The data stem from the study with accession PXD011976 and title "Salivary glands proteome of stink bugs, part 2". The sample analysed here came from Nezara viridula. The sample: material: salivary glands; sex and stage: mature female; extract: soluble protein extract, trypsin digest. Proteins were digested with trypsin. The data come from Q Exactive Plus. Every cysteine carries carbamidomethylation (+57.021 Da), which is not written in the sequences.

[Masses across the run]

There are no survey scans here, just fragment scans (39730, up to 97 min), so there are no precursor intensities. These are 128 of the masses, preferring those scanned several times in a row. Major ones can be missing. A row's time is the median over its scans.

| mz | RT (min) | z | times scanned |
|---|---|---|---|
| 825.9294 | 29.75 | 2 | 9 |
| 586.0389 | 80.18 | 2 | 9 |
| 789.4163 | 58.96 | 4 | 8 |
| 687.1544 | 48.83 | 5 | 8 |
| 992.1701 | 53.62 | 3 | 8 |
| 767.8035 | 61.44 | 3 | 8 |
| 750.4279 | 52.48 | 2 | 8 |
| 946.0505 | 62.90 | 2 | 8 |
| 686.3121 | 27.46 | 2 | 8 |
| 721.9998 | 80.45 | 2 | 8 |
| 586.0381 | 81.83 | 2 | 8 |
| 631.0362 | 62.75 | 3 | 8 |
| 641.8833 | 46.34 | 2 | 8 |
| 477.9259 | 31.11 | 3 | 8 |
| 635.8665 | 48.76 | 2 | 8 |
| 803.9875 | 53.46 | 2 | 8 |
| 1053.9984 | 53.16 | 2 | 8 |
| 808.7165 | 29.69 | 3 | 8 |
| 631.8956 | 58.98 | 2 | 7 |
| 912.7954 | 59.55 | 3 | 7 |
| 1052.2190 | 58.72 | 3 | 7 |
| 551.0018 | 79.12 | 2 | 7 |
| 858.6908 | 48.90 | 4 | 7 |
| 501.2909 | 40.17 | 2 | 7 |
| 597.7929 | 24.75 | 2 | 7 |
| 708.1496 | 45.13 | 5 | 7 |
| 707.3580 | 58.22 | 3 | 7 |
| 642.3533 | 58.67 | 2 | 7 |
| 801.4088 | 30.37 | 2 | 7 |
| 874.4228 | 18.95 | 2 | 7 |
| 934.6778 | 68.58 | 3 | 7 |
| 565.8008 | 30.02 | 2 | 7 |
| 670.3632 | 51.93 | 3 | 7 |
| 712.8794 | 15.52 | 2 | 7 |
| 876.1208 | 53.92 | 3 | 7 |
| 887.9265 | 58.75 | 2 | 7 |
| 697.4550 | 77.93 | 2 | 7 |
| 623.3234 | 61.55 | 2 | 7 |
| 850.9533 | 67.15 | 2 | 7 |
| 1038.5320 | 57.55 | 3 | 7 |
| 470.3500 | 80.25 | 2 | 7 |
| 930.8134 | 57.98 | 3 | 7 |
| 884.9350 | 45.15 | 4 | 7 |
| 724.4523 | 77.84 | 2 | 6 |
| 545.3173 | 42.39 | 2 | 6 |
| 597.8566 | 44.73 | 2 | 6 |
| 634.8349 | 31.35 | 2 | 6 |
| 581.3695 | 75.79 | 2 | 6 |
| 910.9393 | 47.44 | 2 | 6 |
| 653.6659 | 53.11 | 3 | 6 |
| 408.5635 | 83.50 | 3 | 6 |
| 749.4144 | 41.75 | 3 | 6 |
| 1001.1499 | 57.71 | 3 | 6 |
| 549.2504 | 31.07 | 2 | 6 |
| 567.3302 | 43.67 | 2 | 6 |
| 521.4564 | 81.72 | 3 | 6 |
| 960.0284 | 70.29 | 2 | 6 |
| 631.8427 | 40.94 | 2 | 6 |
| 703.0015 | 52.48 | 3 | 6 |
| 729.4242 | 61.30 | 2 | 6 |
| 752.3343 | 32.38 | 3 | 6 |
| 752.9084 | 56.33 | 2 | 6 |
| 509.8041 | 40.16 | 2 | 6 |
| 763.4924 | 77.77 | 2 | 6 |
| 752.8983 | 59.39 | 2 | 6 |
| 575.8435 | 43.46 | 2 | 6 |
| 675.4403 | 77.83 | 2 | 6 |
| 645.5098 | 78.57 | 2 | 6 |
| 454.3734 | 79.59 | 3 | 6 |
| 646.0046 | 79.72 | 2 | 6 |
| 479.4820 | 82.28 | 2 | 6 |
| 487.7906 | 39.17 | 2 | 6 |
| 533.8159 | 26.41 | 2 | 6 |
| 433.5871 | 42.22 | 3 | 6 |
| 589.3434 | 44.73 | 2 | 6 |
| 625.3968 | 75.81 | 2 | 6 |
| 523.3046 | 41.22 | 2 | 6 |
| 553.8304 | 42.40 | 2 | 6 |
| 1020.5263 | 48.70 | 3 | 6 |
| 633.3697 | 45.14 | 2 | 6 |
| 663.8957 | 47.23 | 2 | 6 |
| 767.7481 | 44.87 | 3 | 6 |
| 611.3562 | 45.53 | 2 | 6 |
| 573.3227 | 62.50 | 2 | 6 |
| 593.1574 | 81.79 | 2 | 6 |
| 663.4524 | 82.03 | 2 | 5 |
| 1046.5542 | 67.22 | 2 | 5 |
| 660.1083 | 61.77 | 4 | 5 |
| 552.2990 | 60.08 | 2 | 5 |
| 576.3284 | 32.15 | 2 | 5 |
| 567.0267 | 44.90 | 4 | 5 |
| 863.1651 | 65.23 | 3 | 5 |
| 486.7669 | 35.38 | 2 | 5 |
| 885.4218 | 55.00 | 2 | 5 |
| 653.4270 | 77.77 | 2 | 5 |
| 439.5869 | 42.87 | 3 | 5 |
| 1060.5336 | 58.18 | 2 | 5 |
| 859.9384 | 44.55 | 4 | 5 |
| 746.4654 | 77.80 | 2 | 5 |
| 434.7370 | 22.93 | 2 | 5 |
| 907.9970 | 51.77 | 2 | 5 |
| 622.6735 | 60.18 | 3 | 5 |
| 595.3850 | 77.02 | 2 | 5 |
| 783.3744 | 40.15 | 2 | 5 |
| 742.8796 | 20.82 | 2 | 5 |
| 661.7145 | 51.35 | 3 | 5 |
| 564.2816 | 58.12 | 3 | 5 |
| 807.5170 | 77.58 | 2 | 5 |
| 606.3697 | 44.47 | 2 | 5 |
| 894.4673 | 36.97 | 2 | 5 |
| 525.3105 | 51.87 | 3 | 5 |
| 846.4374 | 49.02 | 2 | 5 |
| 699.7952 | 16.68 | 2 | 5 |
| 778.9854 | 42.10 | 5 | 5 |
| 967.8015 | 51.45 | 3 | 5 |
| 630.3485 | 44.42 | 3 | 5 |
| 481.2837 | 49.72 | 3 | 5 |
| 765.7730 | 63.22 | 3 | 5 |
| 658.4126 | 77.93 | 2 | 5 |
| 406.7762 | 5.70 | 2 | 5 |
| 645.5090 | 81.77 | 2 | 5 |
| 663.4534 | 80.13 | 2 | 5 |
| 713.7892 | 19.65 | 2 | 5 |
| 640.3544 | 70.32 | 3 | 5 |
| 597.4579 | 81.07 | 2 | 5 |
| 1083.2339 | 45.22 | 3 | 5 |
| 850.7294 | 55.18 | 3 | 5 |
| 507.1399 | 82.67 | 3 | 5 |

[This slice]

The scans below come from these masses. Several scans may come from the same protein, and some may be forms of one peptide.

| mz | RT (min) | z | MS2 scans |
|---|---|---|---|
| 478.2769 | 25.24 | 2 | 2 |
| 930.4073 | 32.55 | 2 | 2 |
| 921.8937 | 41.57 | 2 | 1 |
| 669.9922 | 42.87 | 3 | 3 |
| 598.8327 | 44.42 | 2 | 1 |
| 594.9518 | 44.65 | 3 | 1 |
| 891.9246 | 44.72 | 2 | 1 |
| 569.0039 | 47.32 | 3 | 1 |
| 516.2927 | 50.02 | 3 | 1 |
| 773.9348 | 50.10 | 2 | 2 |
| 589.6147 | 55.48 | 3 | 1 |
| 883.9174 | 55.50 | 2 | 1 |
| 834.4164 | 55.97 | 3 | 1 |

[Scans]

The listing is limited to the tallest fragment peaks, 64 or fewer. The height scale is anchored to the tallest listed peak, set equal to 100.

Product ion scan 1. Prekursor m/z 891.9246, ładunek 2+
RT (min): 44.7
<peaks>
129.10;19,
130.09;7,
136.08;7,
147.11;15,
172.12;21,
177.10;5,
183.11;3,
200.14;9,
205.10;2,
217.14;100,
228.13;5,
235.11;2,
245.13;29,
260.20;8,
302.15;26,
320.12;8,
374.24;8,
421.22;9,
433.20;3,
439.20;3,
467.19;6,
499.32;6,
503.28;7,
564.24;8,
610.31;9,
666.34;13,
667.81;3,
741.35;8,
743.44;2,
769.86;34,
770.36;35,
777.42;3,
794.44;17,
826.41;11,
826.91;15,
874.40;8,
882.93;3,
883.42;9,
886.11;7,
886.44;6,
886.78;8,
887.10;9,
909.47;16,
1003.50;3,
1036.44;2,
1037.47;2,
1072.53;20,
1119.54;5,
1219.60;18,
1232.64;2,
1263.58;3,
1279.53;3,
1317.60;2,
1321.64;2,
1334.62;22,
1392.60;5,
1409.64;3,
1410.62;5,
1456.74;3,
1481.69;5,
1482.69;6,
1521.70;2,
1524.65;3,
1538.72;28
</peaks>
Rank 1: MIGFDFYDKYENLK
Certainty: 0.99
From: glutathione transferase (NEZAVI_LOCUS15187, A0A9P0HT12)
Identified fragments:
147.11 → y1+
260.20 → y2+
374.24 → y3+
503.28 → y4+
666.34 → y5+
794.44 → y6+
909.47 → y7+
1072.53 → y8+
1219.60 → y9+
610.31 → y9++
1334.62 → y10+
667.81 → y10++
1481.69 → y11+
741.35 → y11++
1538.72 → y12+
769.86 → y12++
826.41 → y13++
245.13 → b2+
302.15 → b3+
564.24 → b5+
129.10 → y1-H2O+
130.09 → y1-NH3+
777.42 → y6-NH3+
1317.60 → y10-NH3+
1521.70 → y12-NH3+
1392.60 → b11-NH3+
217.14 → a2+
882.93 → parent-H2O++
883.42 → parent-NH3++
177.10 → int. GF-CO
200.14 → int. NL-CO
205.10 → int. GF
228.13 → int. NL
320.12 → int. GFD
433.20 → int. IGFD
467.19 → int. GFDF
136.08 → imm Y
770.36 → y12++ iso1
826.91 → y13++ iso1
1482.69 → y11+ iso1

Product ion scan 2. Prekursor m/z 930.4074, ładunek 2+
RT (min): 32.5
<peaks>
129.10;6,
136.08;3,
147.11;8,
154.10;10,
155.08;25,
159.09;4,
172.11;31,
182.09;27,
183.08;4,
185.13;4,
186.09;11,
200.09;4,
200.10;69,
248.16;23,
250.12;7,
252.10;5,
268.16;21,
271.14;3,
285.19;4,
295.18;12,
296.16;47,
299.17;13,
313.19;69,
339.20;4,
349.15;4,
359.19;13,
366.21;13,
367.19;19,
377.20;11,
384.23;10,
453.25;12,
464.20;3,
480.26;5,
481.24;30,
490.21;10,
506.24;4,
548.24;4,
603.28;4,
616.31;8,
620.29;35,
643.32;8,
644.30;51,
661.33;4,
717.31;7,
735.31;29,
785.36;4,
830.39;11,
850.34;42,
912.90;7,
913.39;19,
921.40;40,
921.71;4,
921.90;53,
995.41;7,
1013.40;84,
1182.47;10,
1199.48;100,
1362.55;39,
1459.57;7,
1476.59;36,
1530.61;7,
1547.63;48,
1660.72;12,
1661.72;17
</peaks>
Rank 1: QAIANYWYDDNEETK
Certainty: 0.99
From: glutathione transferase (NEZAVI_LOCUS15187, A0A9P0HT12)
Identified fragments:
147.11 → y1+
248.16 → y2+
377.20 → y3+
506.24 → y4+
620.29 → y5+
735.31 → y6+
850.34 → y7+
1013.40 → y8+
1199.48 → y9+
1362.55 → y10+
1476.59 → y11+
1547.63 → y12+
1660.72 → y13+
200.10 → b2+
313.19 → b3+
384.23 → b4+
661.33 → b6+
129.10 → y1-H2O+
359.19 → y3-H2O+
717.31 → y6-H2O+
1459.57 → y11-NH3+
1530.61 → y12-NH3+
182.09 → b2-H2O+
183.08 → b2-NH3+
295.18 → b3-H2O+
296.16 → b3-NH3+
366.21 → b4-H2O+
367.19 → b4-NH3+
480.26 → b5-H2O+
481.24 → b5-NH3+
643.32 → b6-H2O+
644.30 → b6-NH3+
830.39 → b7-NH3+
172.11 → a2+
285.19 → a3+
921.40 → parent-H2O++
921.90 → parent-NH3++
185.13 → int. AI
186.09 → int. AN
299.17 → int. IAN
349.15 → int. ANY
136.08 → imm Y
159.09 → imm W
1661.72 → y13+ iso1

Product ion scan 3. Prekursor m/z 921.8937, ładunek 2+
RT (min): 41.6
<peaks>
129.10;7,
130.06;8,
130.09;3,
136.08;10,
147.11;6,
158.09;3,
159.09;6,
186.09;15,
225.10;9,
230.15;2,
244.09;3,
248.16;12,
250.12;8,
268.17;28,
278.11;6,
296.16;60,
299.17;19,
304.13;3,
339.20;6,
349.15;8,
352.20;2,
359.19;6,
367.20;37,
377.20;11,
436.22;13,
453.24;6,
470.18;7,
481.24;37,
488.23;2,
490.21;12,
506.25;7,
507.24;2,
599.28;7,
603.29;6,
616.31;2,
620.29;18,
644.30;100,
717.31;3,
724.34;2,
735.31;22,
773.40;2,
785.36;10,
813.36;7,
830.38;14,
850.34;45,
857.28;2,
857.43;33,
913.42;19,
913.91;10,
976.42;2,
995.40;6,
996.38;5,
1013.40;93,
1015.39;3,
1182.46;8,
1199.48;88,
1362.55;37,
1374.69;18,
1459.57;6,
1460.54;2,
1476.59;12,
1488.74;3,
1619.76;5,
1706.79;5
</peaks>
Compared with scan 2, the neutral mass is about 17.03 Da lighter. Recurring here: that scan's y4+, y5+, y6+, y7+, y8+, y9+, y10+ and y11+. Shifted by that mass: scan 2's b3+ to 296.16, b4+ to 367.20, b6+ to 644.30.
Rank 1: [-17.0265]-QAIANYWYDDNEETK
Certainty: 0.99
From: glutathione transferase (NEZAVI_LOCUS15187, A0A9P0HT12)
Identified fragments:
147.11 → y1+
248.16 → y2+
377.20 → y3+
506.25 → y4+
620.29 → y5+
735.31 → y6+
850.34 → y7+
1013.40 → y8+
1199.48 → y9+
1362.55 → y10+
1476.59 → y11+
296.16 → b3+
367.20 → b4+
481.24 → b5+
644.30 → b6+
830.38 → b7+
129.10 → y1-H2O+
130.09 → y1-NH3+
230.15 → y2-H2O+
359.19 → y3-H2O+
488.23 → y4-H2O+
717.31 → y6-H2O+
995.40 → y8-H2O+
996.38 → y8-NH3+
1182.46 → y9-NH3+
1459.57 → y11-NH3+
813.36 → b7-NH3+
976.42 → b8-NH3+
268.17 → a3+
339.20 → a4+
453.24 → a5+
616.31 → a6+
158.09 → int. AN-CO
186.09 → int. AN
244.09 → int. NE
250.12 → int. NY-CO
278.11 → int. NY
299.17 → int. IAN
349.15 → int. ANY
136.08 → imm Y
159.09 → imm W

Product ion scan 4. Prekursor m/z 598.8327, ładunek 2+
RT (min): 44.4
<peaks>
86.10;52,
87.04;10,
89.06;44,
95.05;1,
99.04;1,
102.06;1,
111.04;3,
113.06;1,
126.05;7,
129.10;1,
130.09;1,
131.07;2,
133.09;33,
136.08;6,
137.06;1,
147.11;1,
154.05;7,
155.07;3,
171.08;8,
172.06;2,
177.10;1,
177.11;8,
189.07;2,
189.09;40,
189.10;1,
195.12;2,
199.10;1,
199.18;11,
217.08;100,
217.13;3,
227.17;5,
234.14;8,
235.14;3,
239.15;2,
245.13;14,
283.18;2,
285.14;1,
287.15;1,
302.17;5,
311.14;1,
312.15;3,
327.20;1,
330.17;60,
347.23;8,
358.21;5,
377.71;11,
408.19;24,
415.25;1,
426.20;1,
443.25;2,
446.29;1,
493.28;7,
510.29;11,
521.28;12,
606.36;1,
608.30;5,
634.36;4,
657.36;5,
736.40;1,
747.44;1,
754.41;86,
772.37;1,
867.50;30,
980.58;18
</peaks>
Rank 1: SEILPFYLSK
Certainty: 0.99
From: glutathione transferase (NEZAVI_LOCUS15187, A0A9P0HT12)
Identified fragments:
147.11 → y1+
234.14 → y2+
347.23 → y3+
510.29 → y4+
657.36 → y5+
754.41 → y6+
377.71 → y6++
867.50 → y7+
980.58 → y8+
217.08 → b2+
330.17 → b3+
443.25 → b4+
129.10 → y1-H2O+
130.09 → y1-NH3+
736.40 → y6-H2O+
312.15 → b3-H2O+
189.09 → a2+
302.17 → a3+
415.25 → a4+
199.18 → int. IL-CO
217.13 → int. PF-CO
227.17 → int. IL
245.13 → int. PF
311.14 → int. FY
408.19 → int. PFY
521.28 → int. LPFY
608.30 → int. PFYLS
86.10 → imm L/I
102.06 → imm E
136.08 → imm Y

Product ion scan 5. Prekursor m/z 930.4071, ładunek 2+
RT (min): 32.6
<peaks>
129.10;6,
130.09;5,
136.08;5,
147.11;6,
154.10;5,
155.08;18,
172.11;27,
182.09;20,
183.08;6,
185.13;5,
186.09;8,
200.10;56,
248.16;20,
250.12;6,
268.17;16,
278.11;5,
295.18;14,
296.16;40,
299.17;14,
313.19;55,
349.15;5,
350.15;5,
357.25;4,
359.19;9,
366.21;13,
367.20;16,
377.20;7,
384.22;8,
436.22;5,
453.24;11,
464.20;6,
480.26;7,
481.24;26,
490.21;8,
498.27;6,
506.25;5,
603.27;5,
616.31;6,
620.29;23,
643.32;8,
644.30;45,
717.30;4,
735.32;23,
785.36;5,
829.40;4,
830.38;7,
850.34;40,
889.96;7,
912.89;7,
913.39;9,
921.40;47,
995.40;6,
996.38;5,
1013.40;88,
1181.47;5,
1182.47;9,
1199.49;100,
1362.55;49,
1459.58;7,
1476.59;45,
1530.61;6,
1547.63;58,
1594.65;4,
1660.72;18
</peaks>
The same precursor as scan 2 and at about the same time. Recurring here: that scan's y6+, y7+, y8+, y9+, y10+, y11+, y12+ and y13+.
Rank 1: QAIANYWYDDNEETK
Certainty: 0.99
From: glutathione transferase (NEZAVI_LOCUS15187, A0A9P0HT12)
Identified fragments:
147.11 → y1+
248.16 → y2+
377.20 → y3+
506.25 → y4+
620.29 → y5+
735.32 → y6+
850.34 → y7+
1013.40 → y8+
1199.49 → y9+
1362.55 → y10+
1476.59 → y11+
1547.63 → y12+
1660.72 → y13+
200.10 → b2+
313.19 → b3+
384.22 → b4+
498.27 → b5+
129.10 → y1-H2O+
130.09 → y1-NH3+
359.19 → y3-H2O+
717.30 → y6-H2O+
995.40 → y8-H2O+
996.38 → y8-NH3+
1181.47 → y9-H2O+
1182.47 → y9-NH3+
1459.58 → y11-NH3+
1530.61 → y12-NH3+
182.09 → b2-H2O+
183.08 → b2-NH3+
295.18 → b3-H2O+
296.16 → b3-NH3+
366.21 → b4-H2O+
367.20 → b4-NH3+
480.26 → b5-H2O+
481.24 → b5-NH3+
643.32 → b6-H2O+
644.30 → b6-NH3+
829.40 → b7-H2O+
830.38 → b7-NH3+
1594.65 → b13-H2O+
172.11 → a2+
921.40 → parent-H2O++
185.13 → int. AI
186.09 → int. AN
250.12 → int. NY-CO
278.11 → int. NY
299.17 → int. IAN
349.15 → int. ANY
350.15 → int. YW
136.08 → imm Y

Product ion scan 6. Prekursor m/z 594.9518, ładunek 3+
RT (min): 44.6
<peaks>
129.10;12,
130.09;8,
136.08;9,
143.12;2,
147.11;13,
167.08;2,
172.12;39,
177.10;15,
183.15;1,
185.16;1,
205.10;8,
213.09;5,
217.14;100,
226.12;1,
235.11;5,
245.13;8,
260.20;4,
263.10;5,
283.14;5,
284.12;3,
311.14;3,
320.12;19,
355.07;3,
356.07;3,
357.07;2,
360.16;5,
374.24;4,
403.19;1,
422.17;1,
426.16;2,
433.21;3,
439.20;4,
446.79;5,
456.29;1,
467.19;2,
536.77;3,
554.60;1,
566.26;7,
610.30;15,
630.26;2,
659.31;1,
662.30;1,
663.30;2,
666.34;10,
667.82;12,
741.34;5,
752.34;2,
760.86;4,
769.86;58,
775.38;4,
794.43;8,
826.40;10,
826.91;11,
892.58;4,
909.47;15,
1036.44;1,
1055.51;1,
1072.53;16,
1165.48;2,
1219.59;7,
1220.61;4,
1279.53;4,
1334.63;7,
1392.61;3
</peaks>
Same neutral mass as scan 1, at another charge and at about the same time. Recurring here: that scan's y8+, y9+, y9++, y10+, y10++, y11++, y12++ and y13++.
Rank 1: MIGFDFYDKYENLK
Certainty: 0.99
From: glutathione transferase (NEZAVI_LOCUS15187, A0A9P0HT12)
Identified fragments:
147.11 → y1+
260.20 → y2+
374.24 → y3+
666.34 → y5+
909.47 → y7+
1072.53 → y8+
536.77 → y8++
1219.59 → y9+
610.30 → y9++
1334.63 → y10+
667.82 → y10++
741.34 → y11++
769.86 → y12++
826.40 → y13++
245.13 → b2+
129.10 → y1-H2O+
130.09 → y1-NH3+
1055.51 → y8-NH3+
659.31 → y10-NH3++
760.86 → y12-H2O++
217.14 → a2+
177.10 → int. GF-CO
205.10 → int. GF
235.11 → int. FD-CO
263.10 → int. FD
283.14 → int. FY-CO
311.14 → int. FY
320.12 → int. GFD
426.16 → int. DFY
433.21 → int. IGFD
467.19 → int. GFDF
136.08 → imm Y
826.91 → y13++ iso1

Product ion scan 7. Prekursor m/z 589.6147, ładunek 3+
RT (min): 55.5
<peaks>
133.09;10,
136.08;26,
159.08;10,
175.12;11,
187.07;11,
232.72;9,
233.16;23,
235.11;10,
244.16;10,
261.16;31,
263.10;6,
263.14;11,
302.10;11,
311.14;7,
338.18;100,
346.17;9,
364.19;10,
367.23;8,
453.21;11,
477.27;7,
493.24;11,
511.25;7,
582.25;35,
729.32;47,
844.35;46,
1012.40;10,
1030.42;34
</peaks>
Rank 1: FLLSYLGEDFEDYR
Certainty: 0.99
From: glutathione transferase (NEZAVI_LOCUS15187, A0A9P0HT12)
Identified fragments:
175.12 → y1+
338.18 → y2+
453.21 → y3+
582.25 → y4+
729.32 → y5+
844.35 → y6+
1030.42 → y8+
261.16 → b2+
1012.40 → y8-H2O+
233.16 → a2+
159.08 → int. GE-CO
187.07 → int. GE
235.11 → int. DF-CO
263.10 → int. DF
302.10 → int. GED
346.17 → int. LSY-H2O
364.19 → int. LSY
477.27 → int. LLSY
136.08 → imm Y

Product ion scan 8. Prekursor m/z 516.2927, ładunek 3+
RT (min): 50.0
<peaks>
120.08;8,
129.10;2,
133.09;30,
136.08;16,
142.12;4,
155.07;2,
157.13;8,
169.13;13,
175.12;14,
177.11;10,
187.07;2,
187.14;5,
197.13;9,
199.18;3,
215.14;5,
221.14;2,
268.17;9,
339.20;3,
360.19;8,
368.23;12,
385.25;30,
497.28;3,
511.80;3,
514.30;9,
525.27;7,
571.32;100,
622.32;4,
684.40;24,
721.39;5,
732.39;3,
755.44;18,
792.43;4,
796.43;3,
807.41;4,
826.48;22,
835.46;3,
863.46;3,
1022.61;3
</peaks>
Rank 1: LTYFPVAALGEPIR
Certainty: 0.99
From: glutathione transferase (NEZAVI_LOCUS15187, A0A9P0HT12)
Identified fragments:
175.12 → y1+
385.25 → y3+
514.30 → y4+
571.32 → y5+
684.40 → y6+
755.44 → y7+
826.48 → y8+
1022.61 → y10+
511.80 → y10++
215.14 → b2+
525.27 → b4+
622.32 → b5+
721.39 → b6+
792.43 → b7+
863.46 → b8+
368.23 → y3-NH3+
497.28 → y4-NH3+
197.13 → b2-H2O+
360.19 → b3-H2O+
187.14 → a2+
187.07 → int. GE
268.17 → int. PVA
339.20 → int. PVAA
120.08 → imm F
136.08 → imm Y

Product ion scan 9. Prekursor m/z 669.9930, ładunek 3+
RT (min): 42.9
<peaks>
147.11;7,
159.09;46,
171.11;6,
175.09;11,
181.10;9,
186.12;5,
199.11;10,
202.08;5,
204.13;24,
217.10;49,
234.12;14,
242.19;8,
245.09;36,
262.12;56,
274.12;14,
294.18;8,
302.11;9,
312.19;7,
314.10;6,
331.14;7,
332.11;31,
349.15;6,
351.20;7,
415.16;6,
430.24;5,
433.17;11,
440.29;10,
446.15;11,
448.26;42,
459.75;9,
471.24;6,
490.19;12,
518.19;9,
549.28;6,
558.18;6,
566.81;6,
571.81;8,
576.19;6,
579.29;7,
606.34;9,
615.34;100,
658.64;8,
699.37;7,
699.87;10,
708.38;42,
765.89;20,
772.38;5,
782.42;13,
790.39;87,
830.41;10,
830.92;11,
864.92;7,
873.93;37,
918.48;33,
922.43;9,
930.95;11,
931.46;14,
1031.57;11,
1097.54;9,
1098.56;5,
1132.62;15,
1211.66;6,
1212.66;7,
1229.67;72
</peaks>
Rank 1: FNSEDWPTIKPNMPFGK
Certainty: 0.99
From: glutathione transferase (NEZAVI_LOCUS15187, A0A9P0HT12)
Identified fragments:
147.11 → y1+
204.13 → y2+
351.20 → y3+
448.26 → y4+
579.29 → y5+
790.39 → y7+
918.48 → y8+
459.75 → y8++
1031.57 → y9+
1132.62 → y10+
566.81 → y10++
1229.67 → y11+
615.34 → y11++
708.38 → y12++
765.89 → y13++
830.41 → y14++
873.93 → y15++
930.95 → y16++
262.12 → b2+
349.15 → b3+
186.12 → y2-H2O+
430.24 → y4-H2O+
1211.66 → y11-H2O+
606.34 → y11-H2O++
699.37 → y12-H2O++
699.87 → y12-NH3++
864.92 → y15-H2O++
245.09 → b2-NH3+
331.14 → b3-H2O+
576.19 → b5-NH3+
922.43 → b16-H2O++
234.12 → a2+
171.11 → int. PT-CO
181.10 → int. PT-H2O
199.11 → int. PT
202.08 → int. NS
242.19 → int. IK
274.12 → int. DW-CO
294.18 → int. PTI-H2O
302.11 → int. DW
312.19 → int. PTI
332.11 → int. SED
440.29 → int. PTIK
446.15 → int. NSED
471.24 → int. KPNM
518.19 → int. SEDW
159.09 → imm W
830.92 → y14++ iso1
931.46 → y16++ iso1
1212.66 → y11-H2O+ iso1

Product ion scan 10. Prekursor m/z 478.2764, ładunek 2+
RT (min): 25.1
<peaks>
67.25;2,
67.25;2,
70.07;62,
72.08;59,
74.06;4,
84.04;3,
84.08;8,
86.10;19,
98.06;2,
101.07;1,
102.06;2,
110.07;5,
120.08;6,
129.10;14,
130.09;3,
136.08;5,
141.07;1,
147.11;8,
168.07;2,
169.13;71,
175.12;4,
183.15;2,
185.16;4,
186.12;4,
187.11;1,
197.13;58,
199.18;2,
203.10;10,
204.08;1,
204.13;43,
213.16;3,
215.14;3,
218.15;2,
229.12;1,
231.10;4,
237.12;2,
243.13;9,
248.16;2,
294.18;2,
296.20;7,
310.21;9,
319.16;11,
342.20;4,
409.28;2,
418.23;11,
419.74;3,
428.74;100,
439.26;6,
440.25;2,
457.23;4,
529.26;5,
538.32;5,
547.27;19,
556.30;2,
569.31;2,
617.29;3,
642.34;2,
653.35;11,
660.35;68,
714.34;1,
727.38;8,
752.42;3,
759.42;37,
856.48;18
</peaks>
Rank 1: VPVLEVDGK
Certainty: 0.99
From: glutathione transferase (NEZAVI_LOCUS15187, A0A9P0HT12)
Identified fragments:
147.11 → y1+
204.13 → y2+
319.16 → y3+
418.23 → y4+
547.27 → y5+
660.35 → y6+
759.42 → y7+
856.48 → y8+
428.74 → y8++
197.13 → b2+
296.20 → b3+
409.28 → b4+
538.32 → b5+
752.42 → b7+
129.10 → y1-H2O+
130.09 → y1-NH3+
186.12 → y2-H2O+
187.11 → y2-NH3+
529.26 → y5-H2O+
642.34 → y6-H2O+
419.74 → y8-H2O++
169.13 → a2+
185.16 → int. VL-CO
213.16 → int. VL
215.14 → int. LE-CO
229.12 → int. EV
243.13 → int. LE
310.21 → int. PVL
342.20 → int. VLE
439.26 → int. PVLE
457.23 → int. LEVD
653.35 → int. PVLEVD
70.07 → imm P
72.08 → imm V
84.04 → imm E-H2O
84.08 → imm K-NH3
86.10 → imm L/I
102.06 → imm E

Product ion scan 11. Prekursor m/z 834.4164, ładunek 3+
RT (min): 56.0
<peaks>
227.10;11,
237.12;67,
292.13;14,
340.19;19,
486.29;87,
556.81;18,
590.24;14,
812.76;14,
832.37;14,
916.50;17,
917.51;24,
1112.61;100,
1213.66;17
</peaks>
Rank 1: TYDDLLEFYQTPVDTTLPLEK
Certainty: 0.60
From: Large ribosomal subunit protein mL50 (NEZAVI_LOCUS13650, A0A9P0MUZ6), if the peptide is right
Identified fragments:
486.29 → y4+
916.50 → y8+
1112.61 → y10+
556.81 → y10++
1213.66 → y11+
590.24 → b5-H2O+
832.37 → b7-H2O+
237.12 → a2+
292.13 → int. YQ
340.19 → int. PLE

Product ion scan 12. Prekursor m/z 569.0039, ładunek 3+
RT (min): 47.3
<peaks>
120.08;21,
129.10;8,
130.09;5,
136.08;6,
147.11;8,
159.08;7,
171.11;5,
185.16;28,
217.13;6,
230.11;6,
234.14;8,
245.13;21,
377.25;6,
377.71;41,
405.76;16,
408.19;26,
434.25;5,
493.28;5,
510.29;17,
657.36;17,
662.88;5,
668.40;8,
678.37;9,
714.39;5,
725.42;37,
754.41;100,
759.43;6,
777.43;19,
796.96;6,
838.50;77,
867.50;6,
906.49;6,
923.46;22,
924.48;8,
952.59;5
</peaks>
Compared with scan 4, this peptide measures about 508.34 Da heavier. Shared peaks include scan 4's y1+, y2+, y4+, y5+, y6+, y6++ and y7+. Moved by the same mass: that scan's b2+ to 725.42 (b7+ here), b3+ to 838.50 (b8+ here).
Rank 1: LGPLKSEILPFYLSK
Certainty: 0.99
From: glutathione transferase (NEZAVI_LOCUS15187, A0A9P0HT12)
Identified fragments:
147.11 → y1+
234.14 → y2+
510.29 → y4+
657.36 → y5+
754.41 → y6+
377.71 → y6++
867.50 → y7+
434.25 → y7++
662.88 → y11++
171.11 → b2+
725.42 → b7+
838.50 → b8+
129.10 → y1-H2O+
130.09 → y1-NH3+
759.43 → y13-NH3++
217.13 → int. PF-CO
245.13 → int. PF
408.19 → int. PFY
668.40 → int. PLKSEI
120.08 → imm F
136.08 → imm Y

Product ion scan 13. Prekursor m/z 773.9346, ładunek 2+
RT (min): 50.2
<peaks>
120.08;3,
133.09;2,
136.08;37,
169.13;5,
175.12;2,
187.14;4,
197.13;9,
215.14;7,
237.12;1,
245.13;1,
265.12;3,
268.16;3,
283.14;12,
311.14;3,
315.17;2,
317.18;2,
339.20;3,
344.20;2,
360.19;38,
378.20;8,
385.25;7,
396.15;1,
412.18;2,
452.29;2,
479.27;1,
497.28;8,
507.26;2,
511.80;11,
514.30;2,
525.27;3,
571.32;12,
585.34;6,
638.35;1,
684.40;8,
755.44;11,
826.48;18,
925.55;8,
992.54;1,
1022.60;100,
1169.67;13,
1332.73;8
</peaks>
The same neutral mass as scan 8, at another charge and at about the same time. The peaks in common include scan 8's y3+, y4+, y5+, y6+, y7+, y8+, y10+ and y10++.
Rank 1: LTYFPVAALGEPIR
Certainty: 0.99
From: glutathione transferase (NEZAVI_LOCUS15187, A0A9P0HT12)
Identified fragments:
175.12 → y1+
385.25 → y3+
514.30 → y4+
571.32 → y5+
684.40 → y6+
755.44 → y7+
826.48 → y8+
925.55 → y9+
1022.60 → y10+
511.80 → y10++
1169.67 → y11+
585.34 → y11++
1332.73 → y12+
215.14 → b2+
378.20 → b3+
525.27 → b4+
497.28 → y4-NH3+
197.13 → b2-H2O+
360.19 → b3-H2O+
507.26 → b4-H2O+
187.14 → a2+
237.12 → int. TY-CO
245.13 → int. FP
265.12 → int. TY
268.16 → int. PVA
283.14 → int. YF-CO
311.14 → int. YF
339.20 → int. PVAA
344.20 → int. FPV
412.18 → int. TYF
452.29 → int. PVAAL
120.08 → imm F
136.08 → imm Y

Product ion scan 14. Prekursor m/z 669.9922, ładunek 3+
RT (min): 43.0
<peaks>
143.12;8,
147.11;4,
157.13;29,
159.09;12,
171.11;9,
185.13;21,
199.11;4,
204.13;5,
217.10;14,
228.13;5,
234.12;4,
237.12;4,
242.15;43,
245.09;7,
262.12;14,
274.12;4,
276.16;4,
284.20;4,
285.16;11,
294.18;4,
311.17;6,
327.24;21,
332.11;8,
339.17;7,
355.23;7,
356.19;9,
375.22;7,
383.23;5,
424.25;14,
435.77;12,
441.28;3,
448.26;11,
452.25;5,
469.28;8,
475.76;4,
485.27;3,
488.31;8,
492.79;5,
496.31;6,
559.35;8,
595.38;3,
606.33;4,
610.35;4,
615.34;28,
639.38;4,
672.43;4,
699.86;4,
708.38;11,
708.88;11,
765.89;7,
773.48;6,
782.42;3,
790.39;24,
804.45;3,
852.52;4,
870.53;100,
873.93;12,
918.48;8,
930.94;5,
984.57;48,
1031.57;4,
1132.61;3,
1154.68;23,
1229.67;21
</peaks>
The same precursor as scan 9 and at about the same time. Recurring here: that scan's y9+, y10+, y11+, y11++, y12++, y13++, y15++ and y16++.
Rank 1: FNSEDWPTIKPNMPFGK
Certainty: 0.99
From: glutathione transferase (NEZAVI_LOCUS15187, A0A9P0HT12)
Identified fragments:
147.11 → y1+
204.13 → y2+
448.26 → y4+
790.39 → y7+
918.48 → y8+
1031.57 → y9+
1132.61 → y10+
1229.67 → y11+
615.34 → y11++
708.38 → y12++
765.89 → y13++
873.93 → y15++
930.94 → y16++
262.12 → b2+
606.33 → y11-H2O++
699.86 → y12-NH3++
245.09 → b2-NH3+
234.12 → a2+
332.11 → int. SED
159.09 → imm W
708.88 → y12++ iso1
Probable second peptide in the scan: ALGLNPTLALVEK (2+, m/z 669.90): b2+ 185.13, b3+ 242.15, y2+ 276.16, b4+ 355.23, y3+ 375.22, b5+ 469.28, y4+ 488.31, y5+ 559.35, y6+ 672.43, y7+ 773.48, y8+ 870.53, y9+ 984.57, y11+ 1154.68

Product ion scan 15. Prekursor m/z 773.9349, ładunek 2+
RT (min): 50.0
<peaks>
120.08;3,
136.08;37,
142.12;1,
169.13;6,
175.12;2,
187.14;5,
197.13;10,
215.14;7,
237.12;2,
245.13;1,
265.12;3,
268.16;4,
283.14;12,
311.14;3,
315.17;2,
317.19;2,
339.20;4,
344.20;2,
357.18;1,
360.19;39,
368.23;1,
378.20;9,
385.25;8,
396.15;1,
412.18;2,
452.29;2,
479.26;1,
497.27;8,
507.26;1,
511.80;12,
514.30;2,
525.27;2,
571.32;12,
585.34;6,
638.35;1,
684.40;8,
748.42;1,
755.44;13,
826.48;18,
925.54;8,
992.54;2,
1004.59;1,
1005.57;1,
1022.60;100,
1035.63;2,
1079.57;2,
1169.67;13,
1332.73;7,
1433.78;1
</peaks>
The same precursor as scan 13 and at about the same time. Shared peaks include that scan's y7+, y8+, y9+, y10+, y10++, y11+, y11++ and y12+.
Rank 1: LTYFPVAALGEPIR
Certainty: 0.99
From: glutathione transferase (NEZAVI_LOCUS15187, A0A9P0HT12)
Identified fragments:
175.12 → y1+
385.25 → y3+
514.30 → y4+
571.32 → y5+
684.40 → y6+
755.44 → y7+
826.48 → y8+
925.54 → y9+
1022.60 → y10+
511.80 → y10++
1169.67 → y11+
585.34 → y11++
1332.73 → y12+
1433.78 → y13+
215.14 → b2+
378.20 → b3+
525.27 → b4+
368.23 → y3-NH3+
497.27 → y4-NH3+
1004.59 → y10-H2O+
1005.57 → y10-NH3+
197.13 → b2-H2O+
360.19 → b3-H2O+
507.26 → b4-H2O+
187.14 → a2+
237.12 → int. TY-CO
245.13 → int. FP
265.12 → int. TY
268.16 → int. PVA
283.14 → int. YF-CO
311.14 → int. YF
339.20 → int. PVAA
344.20 → int. FPV
412.18 → int. TYF
452.29 → int. PVAAL
120.08 → imm F
136.08 → imm Y
Probable second peptide in the scan: VEQISPFPYDLIK (2+, m/z 774.92): b3+ 357.18, y6+ 748.42, y8+ 992.54, y9+ 1079.57

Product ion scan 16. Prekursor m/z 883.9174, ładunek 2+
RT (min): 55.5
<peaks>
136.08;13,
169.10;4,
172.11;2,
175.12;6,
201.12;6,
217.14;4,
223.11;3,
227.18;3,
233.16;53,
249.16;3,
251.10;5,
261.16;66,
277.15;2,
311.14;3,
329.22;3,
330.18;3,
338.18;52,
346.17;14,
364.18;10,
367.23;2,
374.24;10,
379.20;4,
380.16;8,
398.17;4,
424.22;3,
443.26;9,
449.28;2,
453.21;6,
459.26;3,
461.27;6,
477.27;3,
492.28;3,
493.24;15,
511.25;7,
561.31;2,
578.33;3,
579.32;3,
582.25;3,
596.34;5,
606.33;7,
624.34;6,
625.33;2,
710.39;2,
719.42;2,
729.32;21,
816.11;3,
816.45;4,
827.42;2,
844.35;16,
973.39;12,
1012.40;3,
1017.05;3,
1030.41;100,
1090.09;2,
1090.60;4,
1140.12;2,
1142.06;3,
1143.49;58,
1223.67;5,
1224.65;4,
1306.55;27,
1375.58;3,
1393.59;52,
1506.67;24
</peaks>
The same neutral mass as scan 7, at another charge and at about the same time. Shared peaks include that scan's b2+, y1+, y2+, y3+, y4+, y5+, y6+ and y8+.
Rank 1: FLLSYLGEDFEDYR
Certainty: 0.99
From: glutathione transferase (NEZAVI_LOCUS15187, A0A9P0HT12)
Identified fragments:
175.12 → y1+
338.18 → y2+
453.21 → y3+
582.25 → y4+
729.32 → y5+
844.35 → y6+
973.39 → y7+
1030.41 → y8+
1143.49 → y9+
1306.55 → y10+
1393.59 → y11+
1506.67 → y12+
261.16 → b2+
374.24 → b3+
461.27 → b4+
624.34 → b5+
1012.40 → y8-H2O+
1375.58 → y11-H2O+
443.26 → b4-H2O+
606.33 → b5-H2O+
719.42 → b6-H2O+
233.16 → a2+
596.34 → a5+
201.12 → int. LS
223.11 → int. SY-CO
227.18 → int. LL
249.16 → int. YL-CO
251.10 → int. SY
277.15 → int. YL
346.17 → int. LSY-H2O
364.18 → int. LSY
477.27 → int. LLSY
136.08 → imm Y

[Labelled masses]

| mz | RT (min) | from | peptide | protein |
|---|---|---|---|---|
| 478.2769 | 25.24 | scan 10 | VPVLEVDGK | glutathione transferase (A0A9P0HT12) |
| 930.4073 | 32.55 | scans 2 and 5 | QAIANYWYDDNEETK | glutathione transferase (A0A9P0HT12) |
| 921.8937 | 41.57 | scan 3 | [-17.0265]-QAIANYWYDDNEETK | glutathione transferase (A0A9P0HT12) |
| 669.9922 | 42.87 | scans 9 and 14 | FNSEDWPTIKPNMPFGK | glutathione transferase (A0A9P0HT12) |
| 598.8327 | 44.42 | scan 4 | SEILPFYLSK | glutathione transferase (A0A9P0HT12) |
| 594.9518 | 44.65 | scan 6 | MIGFDFYDKYENLK | glutathione transferase (A0A9P0HT12) |
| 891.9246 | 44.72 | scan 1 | MIGFDFYDKYENLK | glutathione transferase (A0A9P0HT12) |
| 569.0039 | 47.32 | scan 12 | LGPLKSEILPFYLSK | glutathione transferase (A0A9P0HT12) |
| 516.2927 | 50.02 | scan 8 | LTYFPVAALGEPIR | glutathione transferase (A0A9P0HT12) |
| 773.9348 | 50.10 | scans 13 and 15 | LTYFPVAALGEPIR | glutathione transferase (A0A9P0HT12) |
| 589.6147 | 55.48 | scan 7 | FLLSYLGEDFEDYR | glutathione transferase (A0A9P0HT12) |
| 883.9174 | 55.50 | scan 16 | FLLSYLGEDFEDYR | glutathione transferase (A0A9P0HT12) |
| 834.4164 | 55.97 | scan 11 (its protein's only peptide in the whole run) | TYDDLLEFYQTPVDTTLPLEK (uncertain) | Large ribosomal subunit protein mL50 (A0A9P0MUZ6), if the peptide is right (rests on one peptide) |

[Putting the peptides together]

- Scans 1, 2, 3, 4, 5, 6, 7, 8, 9, 10, 12, 13, 14, 15 and 16: 8 peptides of glutathione transferase (NEZAVI_LOCUS15187, A0A9P0HT12). These scans cover residues 6-59, 100-114, 118-132 and 166-179 of its 203 residues.